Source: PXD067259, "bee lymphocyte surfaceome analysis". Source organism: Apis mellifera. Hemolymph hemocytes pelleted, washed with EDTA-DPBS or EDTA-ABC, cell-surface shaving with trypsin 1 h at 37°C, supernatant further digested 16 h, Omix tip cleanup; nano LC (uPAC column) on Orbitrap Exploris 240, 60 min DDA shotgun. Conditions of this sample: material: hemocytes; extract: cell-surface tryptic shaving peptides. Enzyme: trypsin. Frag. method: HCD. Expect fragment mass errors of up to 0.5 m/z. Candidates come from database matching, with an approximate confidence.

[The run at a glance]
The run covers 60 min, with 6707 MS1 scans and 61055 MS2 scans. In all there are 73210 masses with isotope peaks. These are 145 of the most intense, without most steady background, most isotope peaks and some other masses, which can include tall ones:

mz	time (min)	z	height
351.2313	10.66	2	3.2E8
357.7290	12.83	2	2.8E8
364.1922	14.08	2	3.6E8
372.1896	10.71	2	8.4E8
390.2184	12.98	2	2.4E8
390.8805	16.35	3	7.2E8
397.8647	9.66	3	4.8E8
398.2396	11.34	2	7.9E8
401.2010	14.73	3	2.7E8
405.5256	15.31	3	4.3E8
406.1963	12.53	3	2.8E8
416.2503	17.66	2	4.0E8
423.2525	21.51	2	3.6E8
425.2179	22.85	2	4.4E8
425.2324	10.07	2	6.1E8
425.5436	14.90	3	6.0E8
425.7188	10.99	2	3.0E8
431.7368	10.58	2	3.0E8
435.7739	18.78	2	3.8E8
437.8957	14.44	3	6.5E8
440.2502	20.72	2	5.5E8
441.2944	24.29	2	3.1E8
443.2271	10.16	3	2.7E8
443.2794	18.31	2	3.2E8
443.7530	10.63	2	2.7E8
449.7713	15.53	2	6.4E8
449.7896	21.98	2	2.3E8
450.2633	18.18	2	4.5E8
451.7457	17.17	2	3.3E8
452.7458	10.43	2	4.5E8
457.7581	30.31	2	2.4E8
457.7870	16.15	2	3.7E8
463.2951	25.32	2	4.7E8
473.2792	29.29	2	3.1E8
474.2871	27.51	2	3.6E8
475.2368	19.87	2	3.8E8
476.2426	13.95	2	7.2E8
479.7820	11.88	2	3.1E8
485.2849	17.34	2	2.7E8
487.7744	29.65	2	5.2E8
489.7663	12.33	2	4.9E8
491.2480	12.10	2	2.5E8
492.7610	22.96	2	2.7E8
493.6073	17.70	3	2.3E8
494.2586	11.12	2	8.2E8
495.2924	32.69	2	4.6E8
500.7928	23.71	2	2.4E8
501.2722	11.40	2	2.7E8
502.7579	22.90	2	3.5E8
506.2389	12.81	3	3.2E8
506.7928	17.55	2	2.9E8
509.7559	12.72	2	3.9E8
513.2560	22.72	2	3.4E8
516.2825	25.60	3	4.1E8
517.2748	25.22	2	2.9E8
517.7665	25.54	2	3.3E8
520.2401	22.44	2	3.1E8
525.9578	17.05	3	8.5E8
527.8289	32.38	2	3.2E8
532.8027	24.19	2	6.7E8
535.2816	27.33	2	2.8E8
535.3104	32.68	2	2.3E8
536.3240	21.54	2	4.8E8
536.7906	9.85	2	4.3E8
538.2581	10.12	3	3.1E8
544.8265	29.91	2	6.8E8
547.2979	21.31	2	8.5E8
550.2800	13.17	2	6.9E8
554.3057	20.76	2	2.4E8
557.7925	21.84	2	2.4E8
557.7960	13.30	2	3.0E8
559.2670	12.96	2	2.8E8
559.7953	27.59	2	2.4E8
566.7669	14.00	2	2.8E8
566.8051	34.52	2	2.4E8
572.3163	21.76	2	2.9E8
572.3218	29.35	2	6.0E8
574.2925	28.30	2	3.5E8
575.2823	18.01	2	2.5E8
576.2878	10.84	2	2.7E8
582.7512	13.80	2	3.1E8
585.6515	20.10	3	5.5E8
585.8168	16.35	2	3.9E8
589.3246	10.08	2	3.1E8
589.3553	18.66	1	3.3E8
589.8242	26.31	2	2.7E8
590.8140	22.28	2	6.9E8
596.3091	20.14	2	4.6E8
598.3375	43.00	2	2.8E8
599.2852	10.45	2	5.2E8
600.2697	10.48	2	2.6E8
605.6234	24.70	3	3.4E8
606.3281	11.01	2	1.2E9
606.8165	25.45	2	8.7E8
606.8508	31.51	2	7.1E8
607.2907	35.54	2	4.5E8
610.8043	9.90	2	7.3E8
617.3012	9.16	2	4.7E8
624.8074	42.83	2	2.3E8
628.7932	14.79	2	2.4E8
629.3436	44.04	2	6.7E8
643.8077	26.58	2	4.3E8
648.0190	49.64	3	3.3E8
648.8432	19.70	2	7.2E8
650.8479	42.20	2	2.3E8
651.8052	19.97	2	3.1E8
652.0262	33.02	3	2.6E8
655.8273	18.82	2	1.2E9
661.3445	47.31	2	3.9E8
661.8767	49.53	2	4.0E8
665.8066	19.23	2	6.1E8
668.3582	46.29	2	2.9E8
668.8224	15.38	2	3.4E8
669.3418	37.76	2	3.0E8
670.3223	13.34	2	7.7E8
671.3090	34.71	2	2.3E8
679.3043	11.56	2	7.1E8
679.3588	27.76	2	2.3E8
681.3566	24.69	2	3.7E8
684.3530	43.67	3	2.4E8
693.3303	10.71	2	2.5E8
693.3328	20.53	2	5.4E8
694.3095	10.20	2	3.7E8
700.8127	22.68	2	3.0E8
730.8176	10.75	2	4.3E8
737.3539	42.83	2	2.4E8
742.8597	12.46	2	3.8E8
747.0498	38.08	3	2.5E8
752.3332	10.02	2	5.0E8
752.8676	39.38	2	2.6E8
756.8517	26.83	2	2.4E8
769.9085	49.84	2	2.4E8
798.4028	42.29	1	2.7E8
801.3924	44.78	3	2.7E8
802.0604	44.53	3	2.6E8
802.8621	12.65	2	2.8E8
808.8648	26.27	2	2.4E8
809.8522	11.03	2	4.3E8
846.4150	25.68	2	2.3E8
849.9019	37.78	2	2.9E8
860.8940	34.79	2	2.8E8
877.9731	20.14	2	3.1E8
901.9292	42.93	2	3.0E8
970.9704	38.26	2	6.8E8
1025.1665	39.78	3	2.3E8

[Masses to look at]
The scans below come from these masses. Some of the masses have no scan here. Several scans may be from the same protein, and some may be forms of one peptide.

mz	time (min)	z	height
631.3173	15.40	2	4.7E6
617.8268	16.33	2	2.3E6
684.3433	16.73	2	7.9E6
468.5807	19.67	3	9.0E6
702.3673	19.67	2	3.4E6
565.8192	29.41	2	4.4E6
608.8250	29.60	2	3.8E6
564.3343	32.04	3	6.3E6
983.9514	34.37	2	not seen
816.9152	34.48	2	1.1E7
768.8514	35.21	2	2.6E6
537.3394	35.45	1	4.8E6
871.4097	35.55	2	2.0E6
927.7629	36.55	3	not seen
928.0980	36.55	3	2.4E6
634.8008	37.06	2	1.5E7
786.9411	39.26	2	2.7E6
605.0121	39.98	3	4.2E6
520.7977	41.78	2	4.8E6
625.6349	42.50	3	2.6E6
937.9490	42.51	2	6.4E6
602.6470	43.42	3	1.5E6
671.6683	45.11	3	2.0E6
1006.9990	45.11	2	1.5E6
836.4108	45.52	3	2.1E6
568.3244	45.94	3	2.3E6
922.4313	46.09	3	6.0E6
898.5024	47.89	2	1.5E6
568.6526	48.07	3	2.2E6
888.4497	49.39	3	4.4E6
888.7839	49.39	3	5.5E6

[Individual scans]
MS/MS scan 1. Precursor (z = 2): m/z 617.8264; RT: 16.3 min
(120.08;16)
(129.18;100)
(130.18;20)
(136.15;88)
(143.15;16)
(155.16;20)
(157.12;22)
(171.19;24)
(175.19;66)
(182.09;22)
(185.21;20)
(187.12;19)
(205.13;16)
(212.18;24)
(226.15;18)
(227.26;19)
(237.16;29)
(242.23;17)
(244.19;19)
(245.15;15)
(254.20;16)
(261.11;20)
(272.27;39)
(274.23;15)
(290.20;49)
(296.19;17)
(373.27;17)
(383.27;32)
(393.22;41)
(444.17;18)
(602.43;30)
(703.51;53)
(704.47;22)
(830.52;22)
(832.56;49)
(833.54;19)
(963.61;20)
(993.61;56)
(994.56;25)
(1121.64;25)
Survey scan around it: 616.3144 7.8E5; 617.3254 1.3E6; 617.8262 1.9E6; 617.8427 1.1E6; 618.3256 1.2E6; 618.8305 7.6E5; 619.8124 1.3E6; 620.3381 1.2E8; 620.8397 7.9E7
Assignments:
175.19 y1
274.23 y2
373.27 y3
602.43 y6
703.51 y7
832.56 y8
963.61 y9
1121.64 y11
171.19 b2
272.27 b3
157.12 y1-H2O
254.20 b3-H2O
143.15 a2
244.19 a3
704.47 y7 isotope
833.54 y8 isotope
Candidates:
1) IGTMETGTAVVR | confident, 99%

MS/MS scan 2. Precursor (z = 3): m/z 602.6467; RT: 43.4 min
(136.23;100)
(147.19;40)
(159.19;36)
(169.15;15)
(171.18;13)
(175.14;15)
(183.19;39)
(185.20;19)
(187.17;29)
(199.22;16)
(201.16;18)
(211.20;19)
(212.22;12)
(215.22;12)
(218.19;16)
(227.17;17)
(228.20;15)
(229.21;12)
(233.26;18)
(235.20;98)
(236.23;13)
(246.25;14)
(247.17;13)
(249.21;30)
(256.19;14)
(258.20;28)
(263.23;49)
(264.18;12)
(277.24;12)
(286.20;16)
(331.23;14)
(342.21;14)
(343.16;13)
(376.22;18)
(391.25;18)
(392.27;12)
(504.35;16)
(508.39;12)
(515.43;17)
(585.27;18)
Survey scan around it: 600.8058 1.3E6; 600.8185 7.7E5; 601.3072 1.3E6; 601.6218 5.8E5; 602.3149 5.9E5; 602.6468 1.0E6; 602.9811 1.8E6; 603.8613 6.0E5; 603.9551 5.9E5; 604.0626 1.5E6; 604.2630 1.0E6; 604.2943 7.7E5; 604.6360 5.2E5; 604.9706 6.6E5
Assignments:
147.19 y1
218.19 y2
331.23 y3
515.43 y5
263.23 b2
235.20 a2
136.23 immonium Y
159.19 immonium W
Candidates:
1) YVVWSSDMSHVALLAK | fairly confident, 90%

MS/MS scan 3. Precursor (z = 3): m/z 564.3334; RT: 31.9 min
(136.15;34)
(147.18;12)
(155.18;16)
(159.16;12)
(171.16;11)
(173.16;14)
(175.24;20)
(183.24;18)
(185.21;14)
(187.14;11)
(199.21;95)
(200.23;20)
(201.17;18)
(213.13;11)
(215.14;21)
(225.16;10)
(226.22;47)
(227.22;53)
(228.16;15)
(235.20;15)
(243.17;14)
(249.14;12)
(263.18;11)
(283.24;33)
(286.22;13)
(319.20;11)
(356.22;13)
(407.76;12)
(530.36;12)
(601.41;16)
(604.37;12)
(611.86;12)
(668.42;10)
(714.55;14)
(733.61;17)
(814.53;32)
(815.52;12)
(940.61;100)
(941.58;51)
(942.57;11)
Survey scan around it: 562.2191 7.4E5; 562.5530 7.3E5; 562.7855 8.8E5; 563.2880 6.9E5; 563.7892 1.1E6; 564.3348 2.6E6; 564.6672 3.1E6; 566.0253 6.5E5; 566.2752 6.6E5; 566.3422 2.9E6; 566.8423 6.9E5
Assignments:
175.24 y1
530.36 y4
601.41 y5
714.55 y6
940.61 y8
611.86 y11++
668.42 y12++
227.22 b2
356.22 b3
199.21 a2
941.58 y8 isotope
Candidates:
1) LLELGPKPELAQQVR | confident, 99%

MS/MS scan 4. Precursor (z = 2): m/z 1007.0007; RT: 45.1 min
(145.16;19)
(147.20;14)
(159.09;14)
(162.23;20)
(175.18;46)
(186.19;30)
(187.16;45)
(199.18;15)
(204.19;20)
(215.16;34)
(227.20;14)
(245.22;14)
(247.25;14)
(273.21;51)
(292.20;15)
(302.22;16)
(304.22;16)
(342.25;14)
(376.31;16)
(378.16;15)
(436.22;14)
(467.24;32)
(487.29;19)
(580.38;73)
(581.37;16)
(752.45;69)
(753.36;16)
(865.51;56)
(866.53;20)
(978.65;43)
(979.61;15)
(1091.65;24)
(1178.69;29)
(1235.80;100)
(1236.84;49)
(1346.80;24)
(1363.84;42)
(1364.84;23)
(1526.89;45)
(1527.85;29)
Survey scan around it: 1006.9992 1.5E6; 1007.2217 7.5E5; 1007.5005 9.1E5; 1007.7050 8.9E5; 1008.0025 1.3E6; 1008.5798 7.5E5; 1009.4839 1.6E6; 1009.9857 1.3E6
Assignments:
175.18 y1
304.22 y2
467.24 y3
580.38 y4
752.45 y6
865.51 y7
978.65 y8
1091.65 y9
1178.69 y10
1235.80 y11
1363.84 y12
1526.89 y13
215.16 b2
302.22 b3
487.29 b5
1346.80 y12-NH3
187.16 a2
581.37 y4 isotope
753.36 y6 isotope
866.53 y7 isotope
979.61 y8 isotope
1236.84 y11 isotope
1364.84 y12 isotope
1527.85 y13 isotope
Candidates:
1) DVSGQYQGSLLLGDIYER | confident, 99%

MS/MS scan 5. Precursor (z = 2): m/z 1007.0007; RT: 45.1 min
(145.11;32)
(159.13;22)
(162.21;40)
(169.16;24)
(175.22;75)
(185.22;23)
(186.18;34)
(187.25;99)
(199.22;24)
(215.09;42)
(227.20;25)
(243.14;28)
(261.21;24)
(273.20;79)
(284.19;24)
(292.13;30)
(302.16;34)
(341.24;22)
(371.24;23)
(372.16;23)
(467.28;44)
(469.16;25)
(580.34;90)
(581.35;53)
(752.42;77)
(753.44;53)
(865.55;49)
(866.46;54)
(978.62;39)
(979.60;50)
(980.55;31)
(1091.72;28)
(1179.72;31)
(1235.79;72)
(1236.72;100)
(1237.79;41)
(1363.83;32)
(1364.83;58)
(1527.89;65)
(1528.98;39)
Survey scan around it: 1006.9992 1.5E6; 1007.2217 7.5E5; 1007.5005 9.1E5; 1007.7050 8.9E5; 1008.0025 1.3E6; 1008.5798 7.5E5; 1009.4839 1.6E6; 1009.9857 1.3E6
The same precursor as scan 4 and at about the same time. Recurring here: scan 4's y3, y4, y6, y7, y8, y9, y11 and y12.
Assignments:
175.22 y1
467.28 y3
580.34 y4
752.42 y6
865.55 y7
978.62 y8
1091.72 y9
1235.79 y11
1363.83 y12
215.09 b2
302.16 b3
284.19 b3-H2O
341.24 b4-H2O
469.16 b5-H2O
187.25 a2
Candidates:
1) DVSGQYQGSLLLGDIYER | confident, 99%

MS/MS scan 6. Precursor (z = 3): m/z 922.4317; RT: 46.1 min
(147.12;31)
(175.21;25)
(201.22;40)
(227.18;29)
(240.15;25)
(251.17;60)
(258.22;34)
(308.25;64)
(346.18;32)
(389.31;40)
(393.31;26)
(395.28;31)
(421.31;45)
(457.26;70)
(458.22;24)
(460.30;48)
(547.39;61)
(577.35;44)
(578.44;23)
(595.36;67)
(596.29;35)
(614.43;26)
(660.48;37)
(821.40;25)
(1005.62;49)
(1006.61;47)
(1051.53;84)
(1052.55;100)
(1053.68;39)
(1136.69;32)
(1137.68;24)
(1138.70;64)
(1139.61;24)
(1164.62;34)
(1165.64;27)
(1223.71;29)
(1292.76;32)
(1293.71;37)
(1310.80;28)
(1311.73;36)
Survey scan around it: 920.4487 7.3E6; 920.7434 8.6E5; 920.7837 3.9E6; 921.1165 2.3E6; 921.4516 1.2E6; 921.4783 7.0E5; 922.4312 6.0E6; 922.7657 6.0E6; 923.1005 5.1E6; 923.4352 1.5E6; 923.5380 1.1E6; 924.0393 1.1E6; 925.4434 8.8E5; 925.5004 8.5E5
Assignments:
147.12 y1
389.31 y3
460.30 y4
547.39 y5
660.48 y6
395.28 y7++
1005.62 y9
1136.69 y10
1223.71 y11
251.17 b2
308.25 b3
421.31 b4
595.36 b6
821.40 b8
1051.53 b10
1164.62 b11
1292.76 b12
577.35 b6-H2O
393.31 a4
596.29 b6 isotope
1137.68 y10 isotope
1165.64 b11 isotope
Candidates:
1) IHGISSPEDDIQYSSMSEELSALEK | confident, 99%

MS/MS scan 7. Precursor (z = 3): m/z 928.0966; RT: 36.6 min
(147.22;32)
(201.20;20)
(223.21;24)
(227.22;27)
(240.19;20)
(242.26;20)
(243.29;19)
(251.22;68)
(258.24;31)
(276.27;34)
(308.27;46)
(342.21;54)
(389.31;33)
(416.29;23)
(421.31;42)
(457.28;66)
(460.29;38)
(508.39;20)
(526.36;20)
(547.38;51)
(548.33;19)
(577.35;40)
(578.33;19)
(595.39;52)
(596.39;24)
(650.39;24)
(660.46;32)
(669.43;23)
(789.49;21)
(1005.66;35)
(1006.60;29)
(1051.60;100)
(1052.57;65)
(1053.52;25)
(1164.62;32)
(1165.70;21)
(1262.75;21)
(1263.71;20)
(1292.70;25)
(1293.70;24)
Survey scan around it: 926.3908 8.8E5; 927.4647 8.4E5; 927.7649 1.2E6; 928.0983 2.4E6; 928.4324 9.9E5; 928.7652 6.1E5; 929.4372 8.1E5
Assignments:
147.22 y1
276.27 y2
389.31 y3
460.29 y4
547.38 y5
660.46 y6
789.49 y7
1005.66 y9
251.22 b2
308.27 b3
421.31 b4
508.39 b5
595.39 b6
1051.60 b10
526.36 b10++
1164.62 b11
1292.70 b12
223.21 a2
548.33 y5 isotope
596.39 b6 isotope
1052.57 b10 isotope
1165.70 b11 isotope
1293.70 b12 isotope
Candidates:
1) IHGISSPEDDIQYSSM[Oxidation]SEELSALEK selected as M+1 | confident, 98%

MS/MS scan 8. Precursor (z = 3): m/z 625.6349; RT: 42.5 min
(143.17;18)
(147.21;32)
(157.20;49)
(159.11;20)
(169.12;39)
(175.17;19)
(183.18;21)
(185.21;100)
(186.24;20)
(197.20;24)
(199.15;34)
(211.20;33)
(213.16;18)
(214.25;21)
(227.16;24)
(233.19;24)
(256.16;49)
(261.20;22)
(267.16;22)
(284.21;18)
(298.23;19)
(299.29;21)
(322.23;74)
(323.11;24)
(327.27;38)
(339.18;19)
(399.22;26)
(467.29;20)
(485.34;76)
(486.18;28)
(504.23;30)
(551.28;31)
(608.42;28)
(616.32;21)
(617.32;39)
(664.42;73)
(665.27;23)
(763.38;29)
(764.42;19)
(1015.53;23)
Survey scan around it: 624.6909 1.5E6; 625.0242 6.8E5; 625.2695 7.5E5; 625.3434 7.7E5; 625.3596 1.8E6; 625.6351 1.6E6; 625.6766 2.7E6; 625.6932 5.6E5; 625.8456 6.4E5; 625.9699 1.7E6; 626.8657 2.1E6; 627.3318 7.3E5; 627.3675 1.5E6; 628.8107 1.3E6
Assignments:
175.17 y1
322.23 y2
551.28 y4
664.42 y5
763.38 y6
211.20 b2
339.18 b3
617.32 b5
1015.53 b9
157.20 y1-H2O
183.18 a2
665.27 y5 isotope
Candidates:
1) LPQYDPADDPVLNDFR | confident, 98%

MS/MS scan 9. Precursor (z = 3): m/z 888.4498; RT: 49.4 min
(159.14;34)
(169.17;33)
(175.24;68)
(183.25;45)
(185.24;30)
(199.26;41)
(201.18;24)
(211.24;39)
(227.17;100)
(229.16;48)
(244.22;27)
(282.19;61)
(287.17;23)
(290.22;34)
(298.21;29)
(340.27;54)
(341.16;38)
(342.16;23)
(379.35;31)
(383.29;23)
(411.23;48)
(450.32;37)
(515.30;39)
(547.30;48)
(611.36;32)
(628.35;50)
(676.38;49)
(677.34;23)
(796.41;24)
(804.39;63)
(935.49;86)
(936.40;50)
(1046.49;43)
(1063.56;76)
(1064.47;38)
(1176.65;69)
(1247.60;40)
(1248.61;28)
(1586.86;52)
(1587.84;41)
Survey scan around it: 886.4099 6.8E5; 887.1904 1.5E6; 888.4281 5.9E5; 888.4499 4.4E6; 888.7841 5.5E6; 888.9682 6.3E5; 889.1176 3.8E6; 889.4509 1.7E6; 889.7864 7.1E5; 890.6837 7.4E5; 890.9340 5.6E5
Assignments:
175.24 y1
290.22 y2
547.30 y4
676.38 y5
804.39 y6
935.49 y7
1063.56 y8
1176.65 y9
1247.60 y10
1586.86 y13
229.16 b2
628.35 b6
796.41 b8
1046.49 y8-NH3
611.36 b6-NH3
201.18 a2
677.34 y5 isotope
936.40 y7 isotope
1064.47 y8 isotope
1248.61 y10 isotope
1587.84 y13 isotope
Candidates:
1) LDLTNAPAPLAPELALQMQEQEDR | confident, 99%

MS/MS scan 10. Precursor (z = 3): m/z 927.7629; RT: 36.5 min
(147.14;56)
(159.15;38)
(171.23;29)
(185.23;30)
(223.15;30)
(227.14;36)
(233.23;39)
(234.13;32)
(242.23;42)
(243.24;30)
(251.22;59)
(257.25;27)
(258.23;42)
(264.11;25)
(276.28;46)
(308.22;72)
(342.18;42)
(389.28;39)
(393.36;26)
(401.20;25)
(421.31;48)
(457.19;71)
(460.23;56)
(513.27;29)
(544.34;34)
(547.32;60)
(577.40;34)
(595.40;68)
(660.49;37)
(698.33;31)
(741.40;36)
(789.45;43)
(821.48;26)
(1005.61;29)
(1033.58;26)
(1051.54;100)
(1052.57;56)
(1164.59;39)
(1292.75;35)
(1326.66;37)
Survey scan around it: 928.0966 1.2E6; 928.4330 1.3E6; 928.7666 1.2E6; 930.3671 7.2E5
Compared with scan 6, the neutral mass is about 15.99 Da heavier. Recurring here: that scan's b11, b12, y1, y3, y4, y5, y6 and y9.
Assignments:
147.14 y1
276.28 y2
389.28 y3
460.23 y4
547.32 y5
660.49 y6
789.45 y7
1005.61 y9
1326.66 y12
251.22 b2
308.22 b3
421.31 b4
595.40 b6
821.48 b8
1051.54 b10
1164.59 b11
1292.75 b12
233.23 b2-H2O
1033.58 b10-H2O
223.15 a2
393.36 a4
1052.57 b10 isotope
Candidates:
1) IHGISSPEDDIQYSSM[Oxidation]SEELSALEK | confident, 99%

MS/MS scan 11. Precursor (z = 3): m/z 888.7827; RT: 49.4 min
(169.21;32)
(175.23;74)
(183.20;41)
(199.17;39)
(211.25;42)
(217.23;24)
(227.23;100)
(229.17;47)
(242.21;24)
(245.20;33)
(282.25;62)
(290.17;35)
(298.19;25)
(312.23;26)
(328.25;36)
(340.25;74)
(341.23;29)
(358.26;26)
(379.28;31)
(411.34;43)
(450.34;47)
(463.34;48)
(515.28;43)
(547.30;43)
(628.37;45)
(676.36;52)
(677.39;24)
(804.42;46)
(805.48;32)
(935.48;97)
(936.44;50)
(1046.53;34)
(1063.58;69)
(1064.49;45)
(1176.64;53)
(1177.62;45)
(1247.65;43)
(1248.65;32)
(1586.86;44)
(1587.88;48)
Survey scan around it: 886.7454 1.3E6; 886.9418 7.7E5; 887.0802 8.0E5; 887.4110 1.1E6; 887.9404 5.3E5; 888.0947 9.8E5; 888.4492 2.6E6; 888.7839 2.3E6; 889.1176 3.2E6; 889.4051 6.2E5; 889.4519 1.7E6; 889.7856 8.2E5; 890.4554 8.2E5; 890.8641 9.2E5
Assignments:
175.23 y1
290.17 y2
547.30 y4
676.36 y5
804.42 y6
935.48 y7
1063.58 y8
1176.64 y9
1247.65 y10
1586.86 y13
229.17 b2
628.37 b6
1046.53 y8-NH3
677.39 y5 isotope
936.44 y7 isotope
1064.49 y8 isotope
1177.62 y9 isotope
1248.65 y10 isotope
1587.88 y13 isotope
Candidates:
1) LDLTNAPAPLAPELALQMQEQEDR selected as M+1 | confident, 99%

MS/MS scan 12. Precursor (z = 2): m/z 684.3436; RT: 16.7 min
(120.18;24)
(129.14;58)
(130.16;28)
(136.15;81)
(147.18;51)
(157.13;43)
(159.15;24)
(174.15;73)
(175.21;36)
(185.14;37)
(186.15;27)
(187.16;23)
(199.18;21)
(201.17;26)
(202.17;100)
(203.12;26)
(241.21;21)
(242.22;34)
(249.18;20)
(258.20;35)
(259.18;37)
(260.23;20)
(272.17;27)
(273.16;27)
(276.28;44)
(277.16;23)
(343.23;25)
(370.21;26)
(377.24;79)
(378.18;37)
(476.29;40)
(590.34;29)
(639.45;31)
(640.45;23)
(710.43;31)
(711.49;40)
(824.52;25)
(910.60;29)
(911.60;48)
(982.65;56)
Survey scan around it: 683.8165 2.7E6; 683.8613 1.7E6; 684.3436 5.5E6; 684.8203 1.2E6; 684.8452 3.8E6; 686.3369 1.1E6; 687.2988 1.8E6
Assignments:
147.18 y1
276.28 y2
377.24 y3
476.29 y4
639.45 y5
710.43 y6
910.60 y8
202.17 b2
259.18 b3
129.14 y1-H2O
185.14 b2-NH3
241.21 b3-H2O
242.22 b3-NH3
370.21 b4-NH3
174.15 a2
136.15 immonium Y
Candidates:
1) NSGQASLAYVTEK | confident, 99%

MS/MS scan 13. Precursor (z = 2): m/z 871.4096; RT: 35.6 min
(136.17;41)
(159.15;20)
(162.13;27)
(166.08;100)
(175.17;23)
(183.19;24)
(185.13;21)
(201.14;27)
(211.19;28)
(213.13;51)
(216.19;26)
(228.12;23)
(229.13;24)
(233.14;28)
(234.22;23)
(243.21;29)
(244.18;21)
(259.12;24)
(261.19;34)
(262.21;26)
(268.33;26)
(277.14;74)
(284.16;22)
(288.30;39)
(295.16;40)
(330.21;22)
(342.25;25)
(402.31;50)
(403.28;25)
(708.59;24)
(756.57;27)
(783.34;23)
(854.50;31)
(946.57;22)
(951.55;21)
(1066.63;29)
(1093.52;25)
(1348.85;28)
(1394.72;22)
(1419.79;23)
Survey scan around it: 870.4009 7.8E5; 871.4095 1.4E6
Assignments:
166.08 y1
295.16 y2
284.16 b3
951.55 b9
1066.63 b10
277.14 y2-H2O
1419.79 a13
136.17 immonium Y
Candidates:
1) LGIPTTRPDDYFAEM[Oxidation] | fairly confident, 85%

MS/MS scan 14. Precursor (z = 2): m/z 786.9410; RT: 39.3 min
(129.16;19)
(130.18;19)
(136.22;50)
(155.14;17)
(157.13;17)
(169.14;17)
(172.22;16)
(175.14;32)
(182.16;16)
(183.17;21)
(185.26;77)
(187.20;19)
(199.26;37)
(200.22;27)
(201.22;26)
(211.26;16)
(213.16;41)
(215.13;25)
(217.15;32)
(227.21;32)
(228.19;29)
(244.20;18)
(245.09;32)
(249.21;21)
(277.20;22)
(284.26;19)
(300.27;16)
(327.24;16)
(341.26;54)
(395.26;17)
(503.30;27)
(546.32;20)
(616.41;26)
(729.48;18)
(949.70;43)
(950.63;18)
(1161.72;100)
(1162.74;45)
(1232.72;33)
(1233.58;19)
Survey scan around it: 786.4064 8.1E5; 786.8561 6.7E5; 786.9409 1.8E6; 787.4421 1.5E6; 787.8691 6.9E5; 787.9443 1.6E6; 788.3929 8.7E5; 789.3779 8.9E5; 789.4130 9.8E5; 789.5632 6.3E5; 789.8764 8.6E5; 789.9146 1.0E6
Assignments:
175.14 y1
503.30 y5
616.41 y6
729.48 y7
949.70 y9
1161.72 y11
1232.72 y12
213.16 b2
341.26 b3
157.13 y1-H2O
215.13 y2-NH3
395.26 b4-NH3
185.26 a2
136.22 immonium Y
950.63 y9 isotope
1162.74 y11 isotope
1233.58 y12 isotope
Candidates:
1) IVQAPDGYIIGITGR | confident, 99%

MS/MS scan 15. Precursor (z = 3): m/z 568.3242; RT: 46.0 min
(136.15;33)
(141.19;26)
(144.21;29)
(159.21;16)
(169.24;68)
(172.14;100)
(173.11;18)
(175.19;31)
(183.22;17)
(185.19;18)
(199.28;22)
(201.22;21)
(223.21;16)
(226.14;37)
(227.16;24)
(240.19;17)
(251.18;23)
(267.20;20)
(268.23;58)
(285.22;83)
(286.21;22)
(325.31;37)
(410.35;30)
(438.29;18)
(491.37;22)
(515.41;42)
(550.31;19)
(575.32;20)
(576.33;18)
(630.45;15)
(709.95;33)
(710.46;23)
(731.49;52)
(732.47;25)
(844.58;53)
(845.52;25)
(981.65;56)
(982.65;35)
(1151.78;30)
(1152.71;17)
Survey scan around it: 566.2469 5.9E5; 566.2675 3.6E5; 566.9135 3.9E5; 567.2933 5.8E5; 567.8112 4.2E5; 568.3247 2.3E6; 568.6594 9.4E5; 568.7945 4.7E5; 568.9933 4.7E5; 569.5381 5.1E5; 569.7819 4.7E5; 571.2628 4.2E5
Assignments:
175.19 y1
515.41 y4
630.45 y5
731.49 y6
844.58 y7
981.65 y8
491.37 y8++
1151.78 y10
709.95 y13++
172.14 b2
285.22 b3
267.20 b3-H2O
268.23 b3-NH3
144.21 a2
732.47 y6 isotope
845.52 y7 isotope
982.65 y8 isotope
1152.71 y10 isotope
Candidates:
1) NGLPAVGLHLTDLVQR | confident, 99%

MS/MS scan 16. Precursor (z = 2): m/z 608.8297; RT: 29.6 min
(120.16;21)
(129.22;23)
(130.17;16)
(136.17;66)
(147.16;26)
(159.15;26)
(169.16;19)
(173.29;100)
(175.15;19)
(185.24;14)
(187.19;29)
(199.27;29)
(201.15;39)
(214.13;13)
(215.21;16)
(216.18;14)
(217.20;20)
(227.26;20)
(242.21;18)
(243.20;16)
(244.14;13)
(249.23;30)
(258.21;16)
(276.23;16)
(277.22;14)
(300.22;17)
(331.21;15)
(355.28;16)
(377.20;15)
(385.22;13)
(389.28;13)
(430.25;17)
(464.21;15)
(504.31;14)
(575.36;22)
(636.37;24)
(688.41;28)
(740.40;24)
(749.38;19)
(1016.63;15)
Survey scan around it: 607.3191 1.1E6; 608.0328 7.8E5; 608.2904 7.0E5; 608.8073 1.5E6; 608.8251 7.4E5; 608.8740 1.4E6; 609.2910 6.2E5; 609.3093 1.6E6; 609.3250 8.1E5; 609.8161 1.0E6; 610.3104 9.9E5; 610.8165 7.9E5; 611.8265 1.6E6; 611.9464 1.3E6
Assignments:
175.15 y1
377.20 y3
464.21 y4
636.37 y6
749.38 y7
227.26 b2
355.28 b3
199.27 a2
Candidates:
1) LLQLLGDSSDR | fairly confident, 90%

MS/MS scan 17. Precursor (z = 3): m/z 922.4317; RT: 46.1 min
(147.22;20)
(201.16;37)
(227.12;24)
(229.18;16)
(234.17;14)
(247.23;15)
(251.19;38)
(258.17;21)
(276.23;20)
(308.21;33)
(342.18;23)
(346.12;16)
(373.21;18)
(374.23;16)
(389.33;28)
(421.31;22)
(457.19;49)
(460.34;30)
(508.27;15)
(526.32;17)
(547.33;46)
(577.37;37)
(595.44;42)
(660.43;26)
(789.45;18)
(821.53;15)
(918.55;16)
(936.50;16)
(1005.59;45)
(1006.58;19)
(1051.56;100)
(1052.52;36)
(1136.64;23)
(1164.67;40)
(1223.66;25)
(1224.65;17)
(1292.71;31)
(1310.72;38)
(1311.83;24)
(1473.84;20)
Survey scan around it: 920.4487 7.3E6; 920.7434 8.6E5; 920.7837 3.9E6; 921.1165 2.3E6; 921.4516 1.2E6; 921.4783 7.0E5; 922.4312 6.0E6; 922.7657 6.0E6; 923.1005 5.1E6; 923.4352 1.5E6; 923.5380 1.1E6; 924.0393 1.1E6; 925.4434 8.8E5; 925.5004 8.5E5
Same precursor as scan 6 and at about the same time. The peaks in common include that scan's y1, y3, y4, y5, y6, y9, y10 and y11.
Assignments:
147.22 y1
276.23 y2
389.33 y3
460.34 y4
547.33 y5
660.43 y6
789.45 y7
918.55 y8
1005.59 y9
1136.64 y10
1223.66 y11
1310.72 y12
1473.84 y13
251.19 b2
308.21 b3
421.31 b4
508.27 b5
595.44 b6
821.53 b8
936.50 b9
1051.56 b10
526.32 b10++
1164.67 b11
1292.71 b12
258.17 y2-H2O
234.17 b2-NH3
577.37 b6-H2O
1006.58 y9 isotope
1052.52 b10 isotope
1224.65 y11 isotope
1311.83 y12 isotope
Candidates:
1) IHGISSPEDDIQYSSMSEELSALEK | confident, 99%

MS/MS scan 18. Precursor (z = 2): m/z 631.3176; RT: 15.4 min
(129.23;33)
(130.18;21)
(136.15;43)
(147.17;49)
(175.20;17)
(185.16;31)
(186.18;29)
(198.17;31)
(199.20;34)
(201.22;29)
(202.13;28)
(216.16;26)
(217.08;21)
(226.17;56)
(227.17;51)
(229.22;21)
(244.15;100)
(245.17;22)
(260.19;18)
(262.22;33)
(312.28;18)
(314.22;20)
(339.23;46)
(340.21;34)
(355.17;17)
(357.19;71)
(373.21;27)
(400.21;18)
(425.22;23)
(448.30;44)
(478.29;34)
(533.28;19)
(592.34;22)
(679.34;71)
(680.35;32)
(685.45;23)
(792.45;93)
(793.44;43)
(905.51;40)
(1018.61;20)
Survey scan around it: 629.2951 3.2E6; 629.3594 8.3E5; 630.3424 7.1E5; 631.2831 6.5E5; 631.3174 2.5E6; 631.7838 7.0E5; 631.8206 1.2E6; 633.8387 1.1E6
Assignments:
147.17 y1
262.22 y2
478.29 y4
592.34 y5
679.34 y6
792.45 y7
905.51 y8
1018.61 y9
244.15 b2
357.19 b3
129.23 y1-H2O
373.21 y3-H2O
226.17 b2-H2O
339.23 b3-H2O
216.16 a2
680.35 y6 isotope
793.44 y7 isotope
Candidates:
1) QDLILSNSEDK | confident, 99%

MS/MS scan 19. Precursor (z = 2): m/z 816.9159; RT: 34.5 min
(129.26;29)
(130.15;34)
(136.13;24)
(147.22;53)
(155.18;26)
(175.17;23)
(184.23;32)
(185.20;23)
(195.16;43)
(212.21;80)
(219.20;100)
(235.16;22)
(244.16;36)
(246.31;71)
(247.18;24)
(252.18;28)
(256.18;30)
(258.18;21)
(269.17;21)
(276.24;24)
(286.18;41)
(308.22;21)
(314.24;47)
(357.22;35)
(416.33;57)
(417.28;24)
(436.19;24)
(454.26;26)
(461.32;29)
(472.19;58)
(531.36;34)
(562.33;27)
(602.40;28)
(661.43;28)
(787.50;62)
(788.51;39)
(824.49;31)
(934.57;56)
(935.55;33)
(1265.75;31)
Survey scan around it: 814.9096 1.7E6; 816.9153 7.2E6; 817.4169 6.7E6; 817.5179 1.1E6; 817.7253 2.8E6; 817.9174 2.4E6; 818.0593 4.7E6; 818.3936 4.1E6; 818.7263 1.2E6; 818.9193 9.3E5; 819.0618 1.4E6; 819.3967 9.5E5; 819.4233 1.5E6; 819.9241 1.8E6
Assignments:
147.22 y1
246.31 y2
416.33 y4
531.36 y5
602.40 y6
787.50 y8
934.57 y9
212.21 b2
269.17 b3
129.26 y1-H2O
130.15 y1-NH3
195.16 b2-NH3
252.18 b3-NH3
454.26 b5-NH3
184.23 a2
788.51 y8 isotope
935.55 y9 isotope
Candidates:
1) NPGTTDLFGQADAVVK | confident, 99%

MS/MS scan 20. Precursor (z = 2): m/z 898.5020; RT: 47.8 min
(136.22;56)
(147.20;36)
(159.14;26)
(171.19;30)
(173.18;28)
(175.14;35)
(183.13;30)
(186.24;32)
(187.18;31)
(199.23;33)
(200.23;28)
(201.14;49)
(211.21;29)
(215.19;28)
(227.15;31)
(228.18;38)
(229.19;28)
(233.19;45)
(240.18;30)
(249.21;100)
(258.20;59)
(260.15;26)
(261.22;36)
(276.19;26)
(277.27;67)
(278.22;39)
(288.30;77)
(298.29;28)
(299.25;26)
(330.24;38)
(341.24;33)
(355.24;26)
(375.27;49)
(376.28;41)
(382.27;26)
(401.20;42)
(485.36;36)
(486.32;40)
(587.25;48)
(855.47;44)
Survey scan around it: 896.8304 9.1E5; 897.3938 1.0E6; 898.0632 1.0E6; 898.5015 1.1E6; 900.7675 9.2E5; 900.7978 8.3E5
Assignments:
147.20 y1
276.19 y2
375.27 y3
855.47 y8
183.13 b2
330.24 b3
401.20 b4
587.25 b6
Candidates:
1) [Gln->pyro-Glu]-QAFAEGLLKPGLNVVEK | confident, 99%

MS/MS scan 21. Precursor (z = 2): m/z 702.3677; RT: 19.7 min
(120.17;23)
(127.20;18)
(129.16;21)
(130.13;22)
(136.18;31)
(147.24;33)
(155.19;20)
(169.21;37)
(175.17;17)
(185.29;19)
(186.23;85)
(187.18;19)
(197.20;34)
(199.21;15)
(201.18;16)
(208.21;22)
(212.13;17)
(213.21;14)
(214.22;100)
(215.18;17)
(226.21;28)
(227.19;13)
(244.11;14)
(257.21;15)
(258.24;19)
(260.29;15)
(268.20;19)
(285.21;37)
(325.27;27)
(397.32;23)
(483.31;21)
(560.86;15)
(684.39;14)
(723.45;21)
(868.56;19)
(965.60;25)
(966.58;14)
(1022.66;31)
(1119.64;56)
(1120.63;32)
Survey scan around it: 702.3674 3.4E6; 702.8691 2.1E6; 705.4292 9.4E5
Assignments:
147.24 y1
260.29 y2
397.32 y3
868.56 y8
965.60 y9
483.31 y9++
1022.66 y10
1119.64 y11
214.22 b2
285.21 b3
129.16 y1-H2O
130.13 y1-NH3
197.20 b2-NH3
268.20 b3-NH3
186.23 a2
257.21 a3
966.58 y9 isotope
1120.63 y11 isotope
Candidates:
1) NVAPGPGGLEDHLK | confident, 99%

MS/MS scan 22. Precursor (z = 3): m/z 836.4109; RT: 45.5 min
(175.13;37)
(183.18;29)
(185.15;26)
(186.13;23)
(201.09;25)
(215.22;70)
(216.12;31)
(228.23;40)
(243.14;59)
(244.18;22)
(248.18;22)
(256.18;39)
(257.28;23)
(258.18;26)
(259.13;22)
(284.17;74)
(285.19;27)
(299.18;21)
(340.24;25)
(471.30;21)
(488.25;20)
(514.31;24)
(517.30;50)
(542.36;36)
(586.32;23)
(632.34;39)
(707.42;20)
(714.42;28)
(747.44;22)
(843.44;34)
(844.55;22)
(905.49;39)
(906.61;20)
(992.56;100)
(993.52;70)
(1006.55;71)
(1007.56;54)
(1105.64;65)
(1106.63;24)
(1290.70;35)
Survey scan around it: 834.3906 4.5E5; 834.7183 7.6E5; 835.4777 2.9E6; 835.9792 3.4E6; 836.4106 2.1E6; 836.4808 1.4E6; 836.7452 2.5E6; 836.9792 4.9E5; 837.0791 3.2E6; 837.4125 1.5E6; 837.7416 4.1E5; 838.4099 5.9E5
Assignments:
175.13 y1
517.30 y4
632.34 y5
747.44 y6
905.49 y8
992.56 y9
1105.64 y10
586.32 b5
714.42 b6
843.44 b7
1006.55 b8
185.15 b2-H2O
284.17 b3-H2O
844.55 b7 isotope
906.61 y8 isotope
993.52 y9 isotope
1007.56 b8 isotope
1106.63 y10 isotope
Candidates:
1) TTVFHQEYPWILSASDDQTIR | confident, 99%

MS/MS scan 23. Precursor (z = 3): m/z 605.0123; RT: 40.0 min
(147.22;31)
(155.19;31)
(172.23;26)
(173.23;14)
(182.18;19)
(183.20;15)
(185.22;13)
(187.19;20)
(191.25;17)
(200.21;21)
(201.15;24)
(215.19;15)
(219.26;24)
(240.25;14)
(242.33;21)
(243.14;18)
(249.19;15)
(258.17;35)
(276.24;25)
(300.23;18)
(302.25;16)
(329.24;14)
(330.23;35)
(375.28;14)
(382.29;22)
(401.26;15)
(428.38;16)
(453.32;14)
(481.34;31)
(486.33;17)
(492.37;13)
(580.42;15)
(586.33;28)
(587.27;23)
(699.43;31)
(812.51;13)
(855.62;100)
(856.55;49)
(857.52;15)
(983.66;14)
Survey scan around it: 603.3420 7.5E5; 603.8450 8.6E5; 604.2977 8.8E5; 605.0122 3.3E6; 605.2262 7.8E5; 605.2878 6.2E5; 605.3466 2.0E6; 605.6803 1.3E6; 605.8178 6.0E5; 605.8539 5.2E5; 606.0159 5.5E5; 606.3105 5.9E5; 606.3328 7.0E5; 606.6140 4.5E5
Relative to scan 20, the neutral mass is about 17.03 Da heavier. The peaks in common include scan 20's y1, y2, y3 and y8. Shifted by that mass: scan 20's b2 to 200.21.
Assignments:
147.22 y1
276.24 y2
375.28 y3
855.62 y8
428.38 y8++
983.66 y9
492.37 y9++
200.21 b2
182.18 b2-H2O
329.24 b3-H2O
330.23 b3-NH3
401.26 b4-NH3
586.33 b6-H2O
699.43 b7-H2O
812.51 b8-H2O
172.23 a2
856.55 y8 isotope
Candidates:
1) QAFAEGLLKPGLNVVEK | fairly confident, 90%

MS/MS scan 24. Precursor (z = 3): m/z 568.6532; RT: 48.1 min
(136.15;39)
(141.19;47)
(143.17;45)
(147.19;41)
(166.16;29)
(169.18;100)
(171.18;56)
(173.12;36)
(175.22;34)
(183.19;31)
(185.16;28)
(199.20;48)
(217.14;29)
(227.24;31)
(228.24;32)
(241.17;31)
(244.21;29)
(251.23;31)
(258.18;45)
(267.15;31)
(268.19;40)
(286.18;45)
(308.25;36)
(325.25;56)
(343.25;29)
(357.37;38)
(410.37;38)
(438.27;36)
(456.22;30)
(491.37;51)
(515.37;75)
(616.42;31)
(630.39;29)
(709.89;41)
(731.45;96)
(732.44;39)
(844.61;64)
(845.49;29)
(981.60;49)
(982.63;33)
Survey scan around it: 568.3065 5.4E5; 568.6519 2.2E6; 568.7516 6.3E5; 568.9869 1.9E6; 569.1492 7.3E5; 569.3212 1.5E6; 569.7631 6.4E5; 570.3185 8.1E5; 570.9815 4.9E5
Relative to scan 15, the neutral mass is about 0.99 Da heavier. The peaks in common include that scan's y1, y4, y5, y6, y7, y8, y8++ and y13++.
Assignments:
175.22 y1
515.37 y4
630.39 y5
731.45 y6
844.61 y7
981.60 y8
491.37 y8++
709.89 y13++
173.12 b2
286.18 b3
268.19 b3-H2O
258.18 a3
732.44 y6 isotope
845.49 y7 isotope
982.63 y8 isotope
Candidates:
1) N[Deamidated]GLPAVGLHLTDLVQR | fairly confident, 90%

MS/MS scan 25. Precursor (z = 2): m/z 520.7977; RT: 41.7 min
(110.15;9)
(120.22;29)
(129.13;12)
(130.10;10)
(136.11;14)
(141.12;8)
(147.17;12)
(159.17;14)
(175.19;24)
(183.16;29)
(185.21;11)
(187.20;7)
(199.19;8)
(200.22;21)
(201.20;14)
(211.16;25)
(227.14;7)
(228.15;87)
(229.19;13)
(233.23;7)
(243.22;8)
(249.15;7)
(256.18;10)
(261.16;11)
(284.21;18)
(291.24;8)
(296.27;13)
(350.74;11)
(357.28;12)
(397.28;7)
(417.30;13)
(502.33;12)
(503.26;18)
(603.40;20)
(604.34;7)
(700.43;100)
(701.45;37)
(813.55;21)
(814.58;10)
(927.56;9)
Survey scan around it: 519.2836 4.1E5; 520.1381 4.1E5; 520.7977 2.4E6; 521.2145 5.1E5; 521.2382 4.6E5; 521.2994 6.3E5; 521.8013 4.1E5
Assignments:
175.19 y1
417.30 y3
603.40 y4
700.43 y5
350.74 y5++
813.55 y6
927.56 y7
228.15 b2
211.16 b2-NH3
200.22 a2
159.17 immonium W
604.34 y4 isotope
701.45 y5 isotope
814.58 y6 isotope
Candidates:
1) LNLPWIER | confident, 99%

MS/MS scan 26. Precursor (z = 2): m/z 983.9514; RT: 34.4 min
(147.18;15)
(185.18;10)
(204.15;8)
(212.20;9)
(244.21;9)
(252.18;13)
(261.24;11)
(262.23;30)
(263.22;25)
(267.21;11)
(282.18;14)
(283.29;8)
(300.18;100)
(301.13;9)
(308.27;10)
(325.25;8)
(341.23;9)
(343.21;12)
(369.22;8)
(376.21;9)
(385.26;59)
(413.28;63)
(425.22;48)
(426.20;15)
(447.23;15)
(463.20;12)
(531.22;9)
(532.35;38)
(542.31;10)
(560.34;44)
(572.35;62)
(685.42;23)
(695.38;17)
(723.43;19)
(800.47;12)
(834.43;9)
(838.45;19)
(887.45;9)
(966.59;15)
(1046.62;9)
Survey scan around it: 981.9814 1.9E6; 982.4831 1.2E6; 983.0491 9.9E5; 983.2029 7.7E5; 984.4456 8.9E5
Assignments:
212.20 b2
325.25 b3
834.43 b7
1046.62 b9
308.27 b3-NH3
Candidates:
1) NPIDEHQLVYDEHNPF | doubtful, 35%

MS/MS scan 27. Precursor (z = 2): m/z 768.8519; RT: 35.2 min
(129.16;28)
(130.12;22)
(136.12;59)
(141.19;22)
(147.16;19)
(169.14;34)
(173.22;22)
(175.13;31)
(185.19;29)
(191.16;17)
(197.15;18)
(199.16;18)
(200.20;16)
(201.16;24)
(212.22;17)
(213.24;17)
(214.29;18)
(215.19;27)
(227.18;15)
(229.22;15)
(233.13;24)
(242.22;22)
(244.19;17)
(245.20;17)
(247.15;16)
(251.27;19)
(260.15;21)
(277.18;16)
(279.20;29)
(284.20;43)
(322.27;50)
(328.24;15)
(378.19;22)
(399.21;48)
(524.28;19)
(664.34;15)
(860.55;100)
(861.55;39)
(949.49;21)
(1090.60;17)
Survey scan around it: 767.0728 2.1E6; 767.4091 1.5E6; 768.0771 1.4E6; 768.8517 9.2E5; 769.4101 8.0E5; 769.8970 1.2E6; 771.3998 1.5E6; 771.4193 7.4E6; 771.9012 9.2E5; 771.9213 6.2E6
Relative to scan 8, the neutral mass is about 338.19 Da lighter. The peaks in common include scan 8's y1, y2 and y5. Shifted by that mass: that scan's b5 to 279.20 (b2 here).
Assignments:
175.13 y1
322.27 y2
664.34 y5
860.55 y7
1090.60 y9
279.20 b2
251.27 a2
861.55 y7 isotope
Candidates:
1) YDPADDPVLNDFR | confident, 99%

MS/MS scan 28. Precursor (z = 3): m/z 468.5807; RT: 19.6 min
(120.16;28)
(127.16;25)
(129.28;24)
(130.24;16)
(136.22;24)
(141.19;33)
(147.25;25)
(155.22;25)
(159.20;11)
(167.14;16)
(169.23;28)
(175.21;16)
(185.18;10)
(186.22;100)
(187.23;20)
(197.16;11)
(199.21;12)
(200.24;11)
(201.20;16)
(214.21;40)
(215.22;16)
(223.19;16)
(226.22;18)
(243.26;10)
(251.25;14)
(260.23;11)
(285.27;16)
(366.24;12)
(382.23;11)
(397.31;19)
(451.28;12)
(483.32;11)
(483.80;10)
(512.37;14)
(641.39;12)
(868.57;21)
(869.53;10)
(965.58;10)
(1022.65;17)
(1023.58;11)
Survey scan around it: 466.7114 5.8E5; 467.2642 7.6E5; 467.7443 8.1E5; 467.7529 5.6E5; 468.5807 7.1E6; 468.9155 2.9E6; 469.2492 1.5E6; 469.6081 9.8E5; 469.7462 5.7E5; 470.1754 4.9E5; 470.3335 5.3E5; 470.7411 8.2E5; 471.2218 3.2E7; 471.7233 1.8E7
The same neutral mass as scan 21, in a different charge state and at about the same time. Shared peaks include scan 21's b3, y1, y2, y3, y8, y9, y9++ and y10.
Assignments:
147.25 y1
260.23 y2
397.31 y3
199.21 y3++
512.37 y4
641.39 y5
868.57 y8
965.58 y9
483.32 y9++
1022.65 y10
214.21 b2
285.27 b3
129.28 y1-H2O
243.26 y2-NH3
197.16 b2-NH3
186.22 a2
382.23 b4 or b9++
869.53 y8 isotope
1023.58 y10 isotope
Candidates:
1) NVAPGPGGLEDHLK | confident, 99%

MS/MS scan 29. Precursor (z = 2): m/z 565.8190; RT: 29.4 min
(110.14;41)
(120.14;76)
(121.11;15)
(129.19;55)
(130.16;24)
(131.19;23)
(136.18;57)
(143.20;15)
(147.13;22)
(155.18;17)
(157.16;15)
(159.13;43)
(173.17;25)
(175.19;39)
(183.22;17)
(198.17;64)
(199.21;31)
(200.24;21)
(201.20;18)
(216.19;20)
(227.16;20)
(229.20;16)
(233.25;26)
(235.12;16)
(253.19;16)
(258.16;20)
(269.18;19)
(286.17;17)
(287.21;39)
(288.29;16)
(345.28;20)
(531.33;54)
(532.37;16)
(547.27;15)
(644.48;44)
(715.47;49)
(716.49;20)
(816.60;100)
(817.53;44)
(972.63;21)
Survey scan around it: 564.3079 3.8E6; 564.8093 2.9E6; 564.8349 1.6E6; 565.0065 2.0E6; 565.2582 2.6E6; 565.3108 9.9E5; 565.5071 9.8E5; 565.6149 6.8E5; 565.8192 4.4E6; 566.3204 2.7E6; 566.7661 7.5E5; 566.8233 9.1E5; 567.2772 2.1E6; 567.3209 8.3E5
Assignments:
175.19 y1
345.28 y3
531.33 y4
644.48 y5
715.47 y6
816.60 y7
972.63 y9
216.19 b3
157.16 y1-H2O
229.20 y2-NH3
198.17 b3-H2O
287.21 a4
532.37 y4 isotope
716.49 y6 isotope
817.53 y7 isotope
Candidates:
1) ASGVTAIWVAR | confident, 99%

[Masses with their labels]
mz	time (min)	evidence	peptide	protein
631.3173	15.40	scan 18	QDLILSNSEDK	Coatomer subunit alpha (A0A7M7R704)
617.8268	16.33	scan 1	IGTMETGTAVVR	Tripeptidyl-peptidase 2 (A0A7M7GTV7)
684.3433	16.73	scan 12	NSGQASLAYVTEK	Coatomer subunit alpha (A0A7M7R704)
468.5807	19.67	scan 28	NVAPGPGGLEDHLK	Coatomer subunit alpha (A0A7M7R704)
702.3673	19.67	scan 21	NVAPGPGGLEDHLK	Coatomer subunit alpha (A0A7M7R704)
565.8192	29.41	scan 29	ASGVTAIWVAR	Coatomer subunit alpha (A0A7M7R704)
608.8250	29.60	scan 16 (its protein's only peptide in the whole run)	LLQLLGDSSDR	Armadillo repeat-containing protein 8 (A0A7M7MVQ9) (rests on one peptide)
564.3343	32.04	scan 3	LLELGPKPELAQQVR	Coatomer subunit alpha (A0A7M7R704)
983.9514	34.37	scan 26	NPIDEHQLVYDEHNPF (only a guess)	Coatomer subunit alpha (A0A7M7R704), if the peptide is right
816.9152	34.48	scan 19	NPGTTDLFGQADAVVK	Coatomer subunit alpha (A0A7M7R704)
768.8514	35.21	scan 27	YDPADDPVLNDFR	Probable rRNA-processing protein EBP2 homolog isoform X1 (A0A7M7FYU7)
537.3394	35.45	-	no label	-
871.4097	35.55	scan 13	LGIPTTRPDDYFAEM[Oxidation]	Probable rRNA-processing protein EBP2 homolog isoform X1 (A0A7M7FYU7)
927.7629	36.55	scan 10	IHGISSPEDDIQYSSM[Oxidation]SEELSALEK	Coatomer subunit alpha (A0A7M7R704)
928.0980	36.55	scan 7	IHGISSPEDDIQYSSM[Oxidation]SEELSALEK selected as M+1	Coatomer subunit alpha (A0A7M7R704)
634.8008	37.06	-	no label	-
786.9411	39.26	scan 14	IVQAPDGYIIGITGR	Tripeptidyl-peptidase 2 (A0A7M7GTV7)
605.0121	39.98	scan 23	QAFAEGLLKPGLNVVEK	Probable rRNA-processing protein EBP2 homolog isoform X1 (A0A7M7FYU7)
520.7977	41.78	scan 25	LNLPWIER	Probable rRNA-processing protein EBP2 homolog isoform X1 (A0A7M7FYU7)
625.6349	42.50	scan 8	LPQYDPADDPVLNDFR	Probable rRNA-processing protein EBP2 homolog isoform X1 (A0A7M7FYU7)
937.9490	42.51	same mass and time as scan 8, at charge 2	LPQYDPADDPVLNDFR	Probable rRNA-processing protein EBP2 homolog isoform X1 (A0A7M7FYU7)
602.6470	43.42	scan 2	YVVWSSDMSHVALLAK	Coatomer subunit alpha (A0A7M7R704)
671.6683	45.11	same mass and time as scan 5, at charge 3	DVSGQYQGSLLLGDIYER	Coatomer subunit alpha (A0A7M7R704)
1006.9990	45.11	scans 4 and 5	DVSGQYQGSLLLGDIYER	Coatomer subunit alpha (A0A7M7R704)
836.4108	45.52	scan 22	TTVFHQEYPWILSASDDQTIR	Coatomer subunit alpha (A0A7M7R704)
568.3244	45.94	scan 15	NGLPAVGLHLTDLVQR	Coatomer subunit alpha (A0A7M7R704)
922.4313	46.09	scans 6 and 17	IHGISSPEDDIQYSSMSEELSALEK	Coatomer subunit alpha (A0A7M7R704)
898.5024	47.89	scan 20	[Gln->pyro-Glu]-QAFAEGLLKPGLNVVEK	Probable rRNA-processing protein EBP2 homolog isoform X1 (A0A7M7FYU7)
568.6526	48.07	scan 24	N[Deamidated]GLPAVGLHLTDLVQR	Coatomer subunit alpha (A0A7M7R704)
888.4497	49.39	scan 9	LDLTNAPAPLAPELALQMQEQEDR	Probable rRNA-processing protein EBP2 homolog isoform X1 (A0A7M7FYU7)
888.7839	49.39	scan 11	LDLTNAPAPLAPELALQMQEQEDR selected as M+1	Probable rRNA-processing protein EBP2 homolog isoform X1 (A0A7M7FYU7)

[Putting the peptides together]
- Scans 1 and 14: 2 peptides of Tripeptidyl-peptidase 2 (LOC412055, A0A7M7GTV7). These scans cover residues 80-94 and 301-312 of its 2259 residues.
- Scans 2, 3, 4, 5, 6, 7, 10, 12, 15, 17, 18, 19, 21, 22, 24, 28 and 29: 11 peptides of Coatomer subunit alpha (550806, A0A7M7R704). These scans cover residues 98-118, 171-200, 263-273, 414-424, 494-509, 729-746, 752-789, 984-999 and 1118-1132 of its 1214 residues. Scan 26 may belong here too.
- Scans 8, 9, 11, 13, 20, 23, 25 and 27: 6 peptides of Probable rRNA-processing protein EBP2 homolog isoform X1 (726028, A0A7M7FYU7). These scans cover residues 28-44, 65-96, 107-122 and 145-159 of its 316 residues.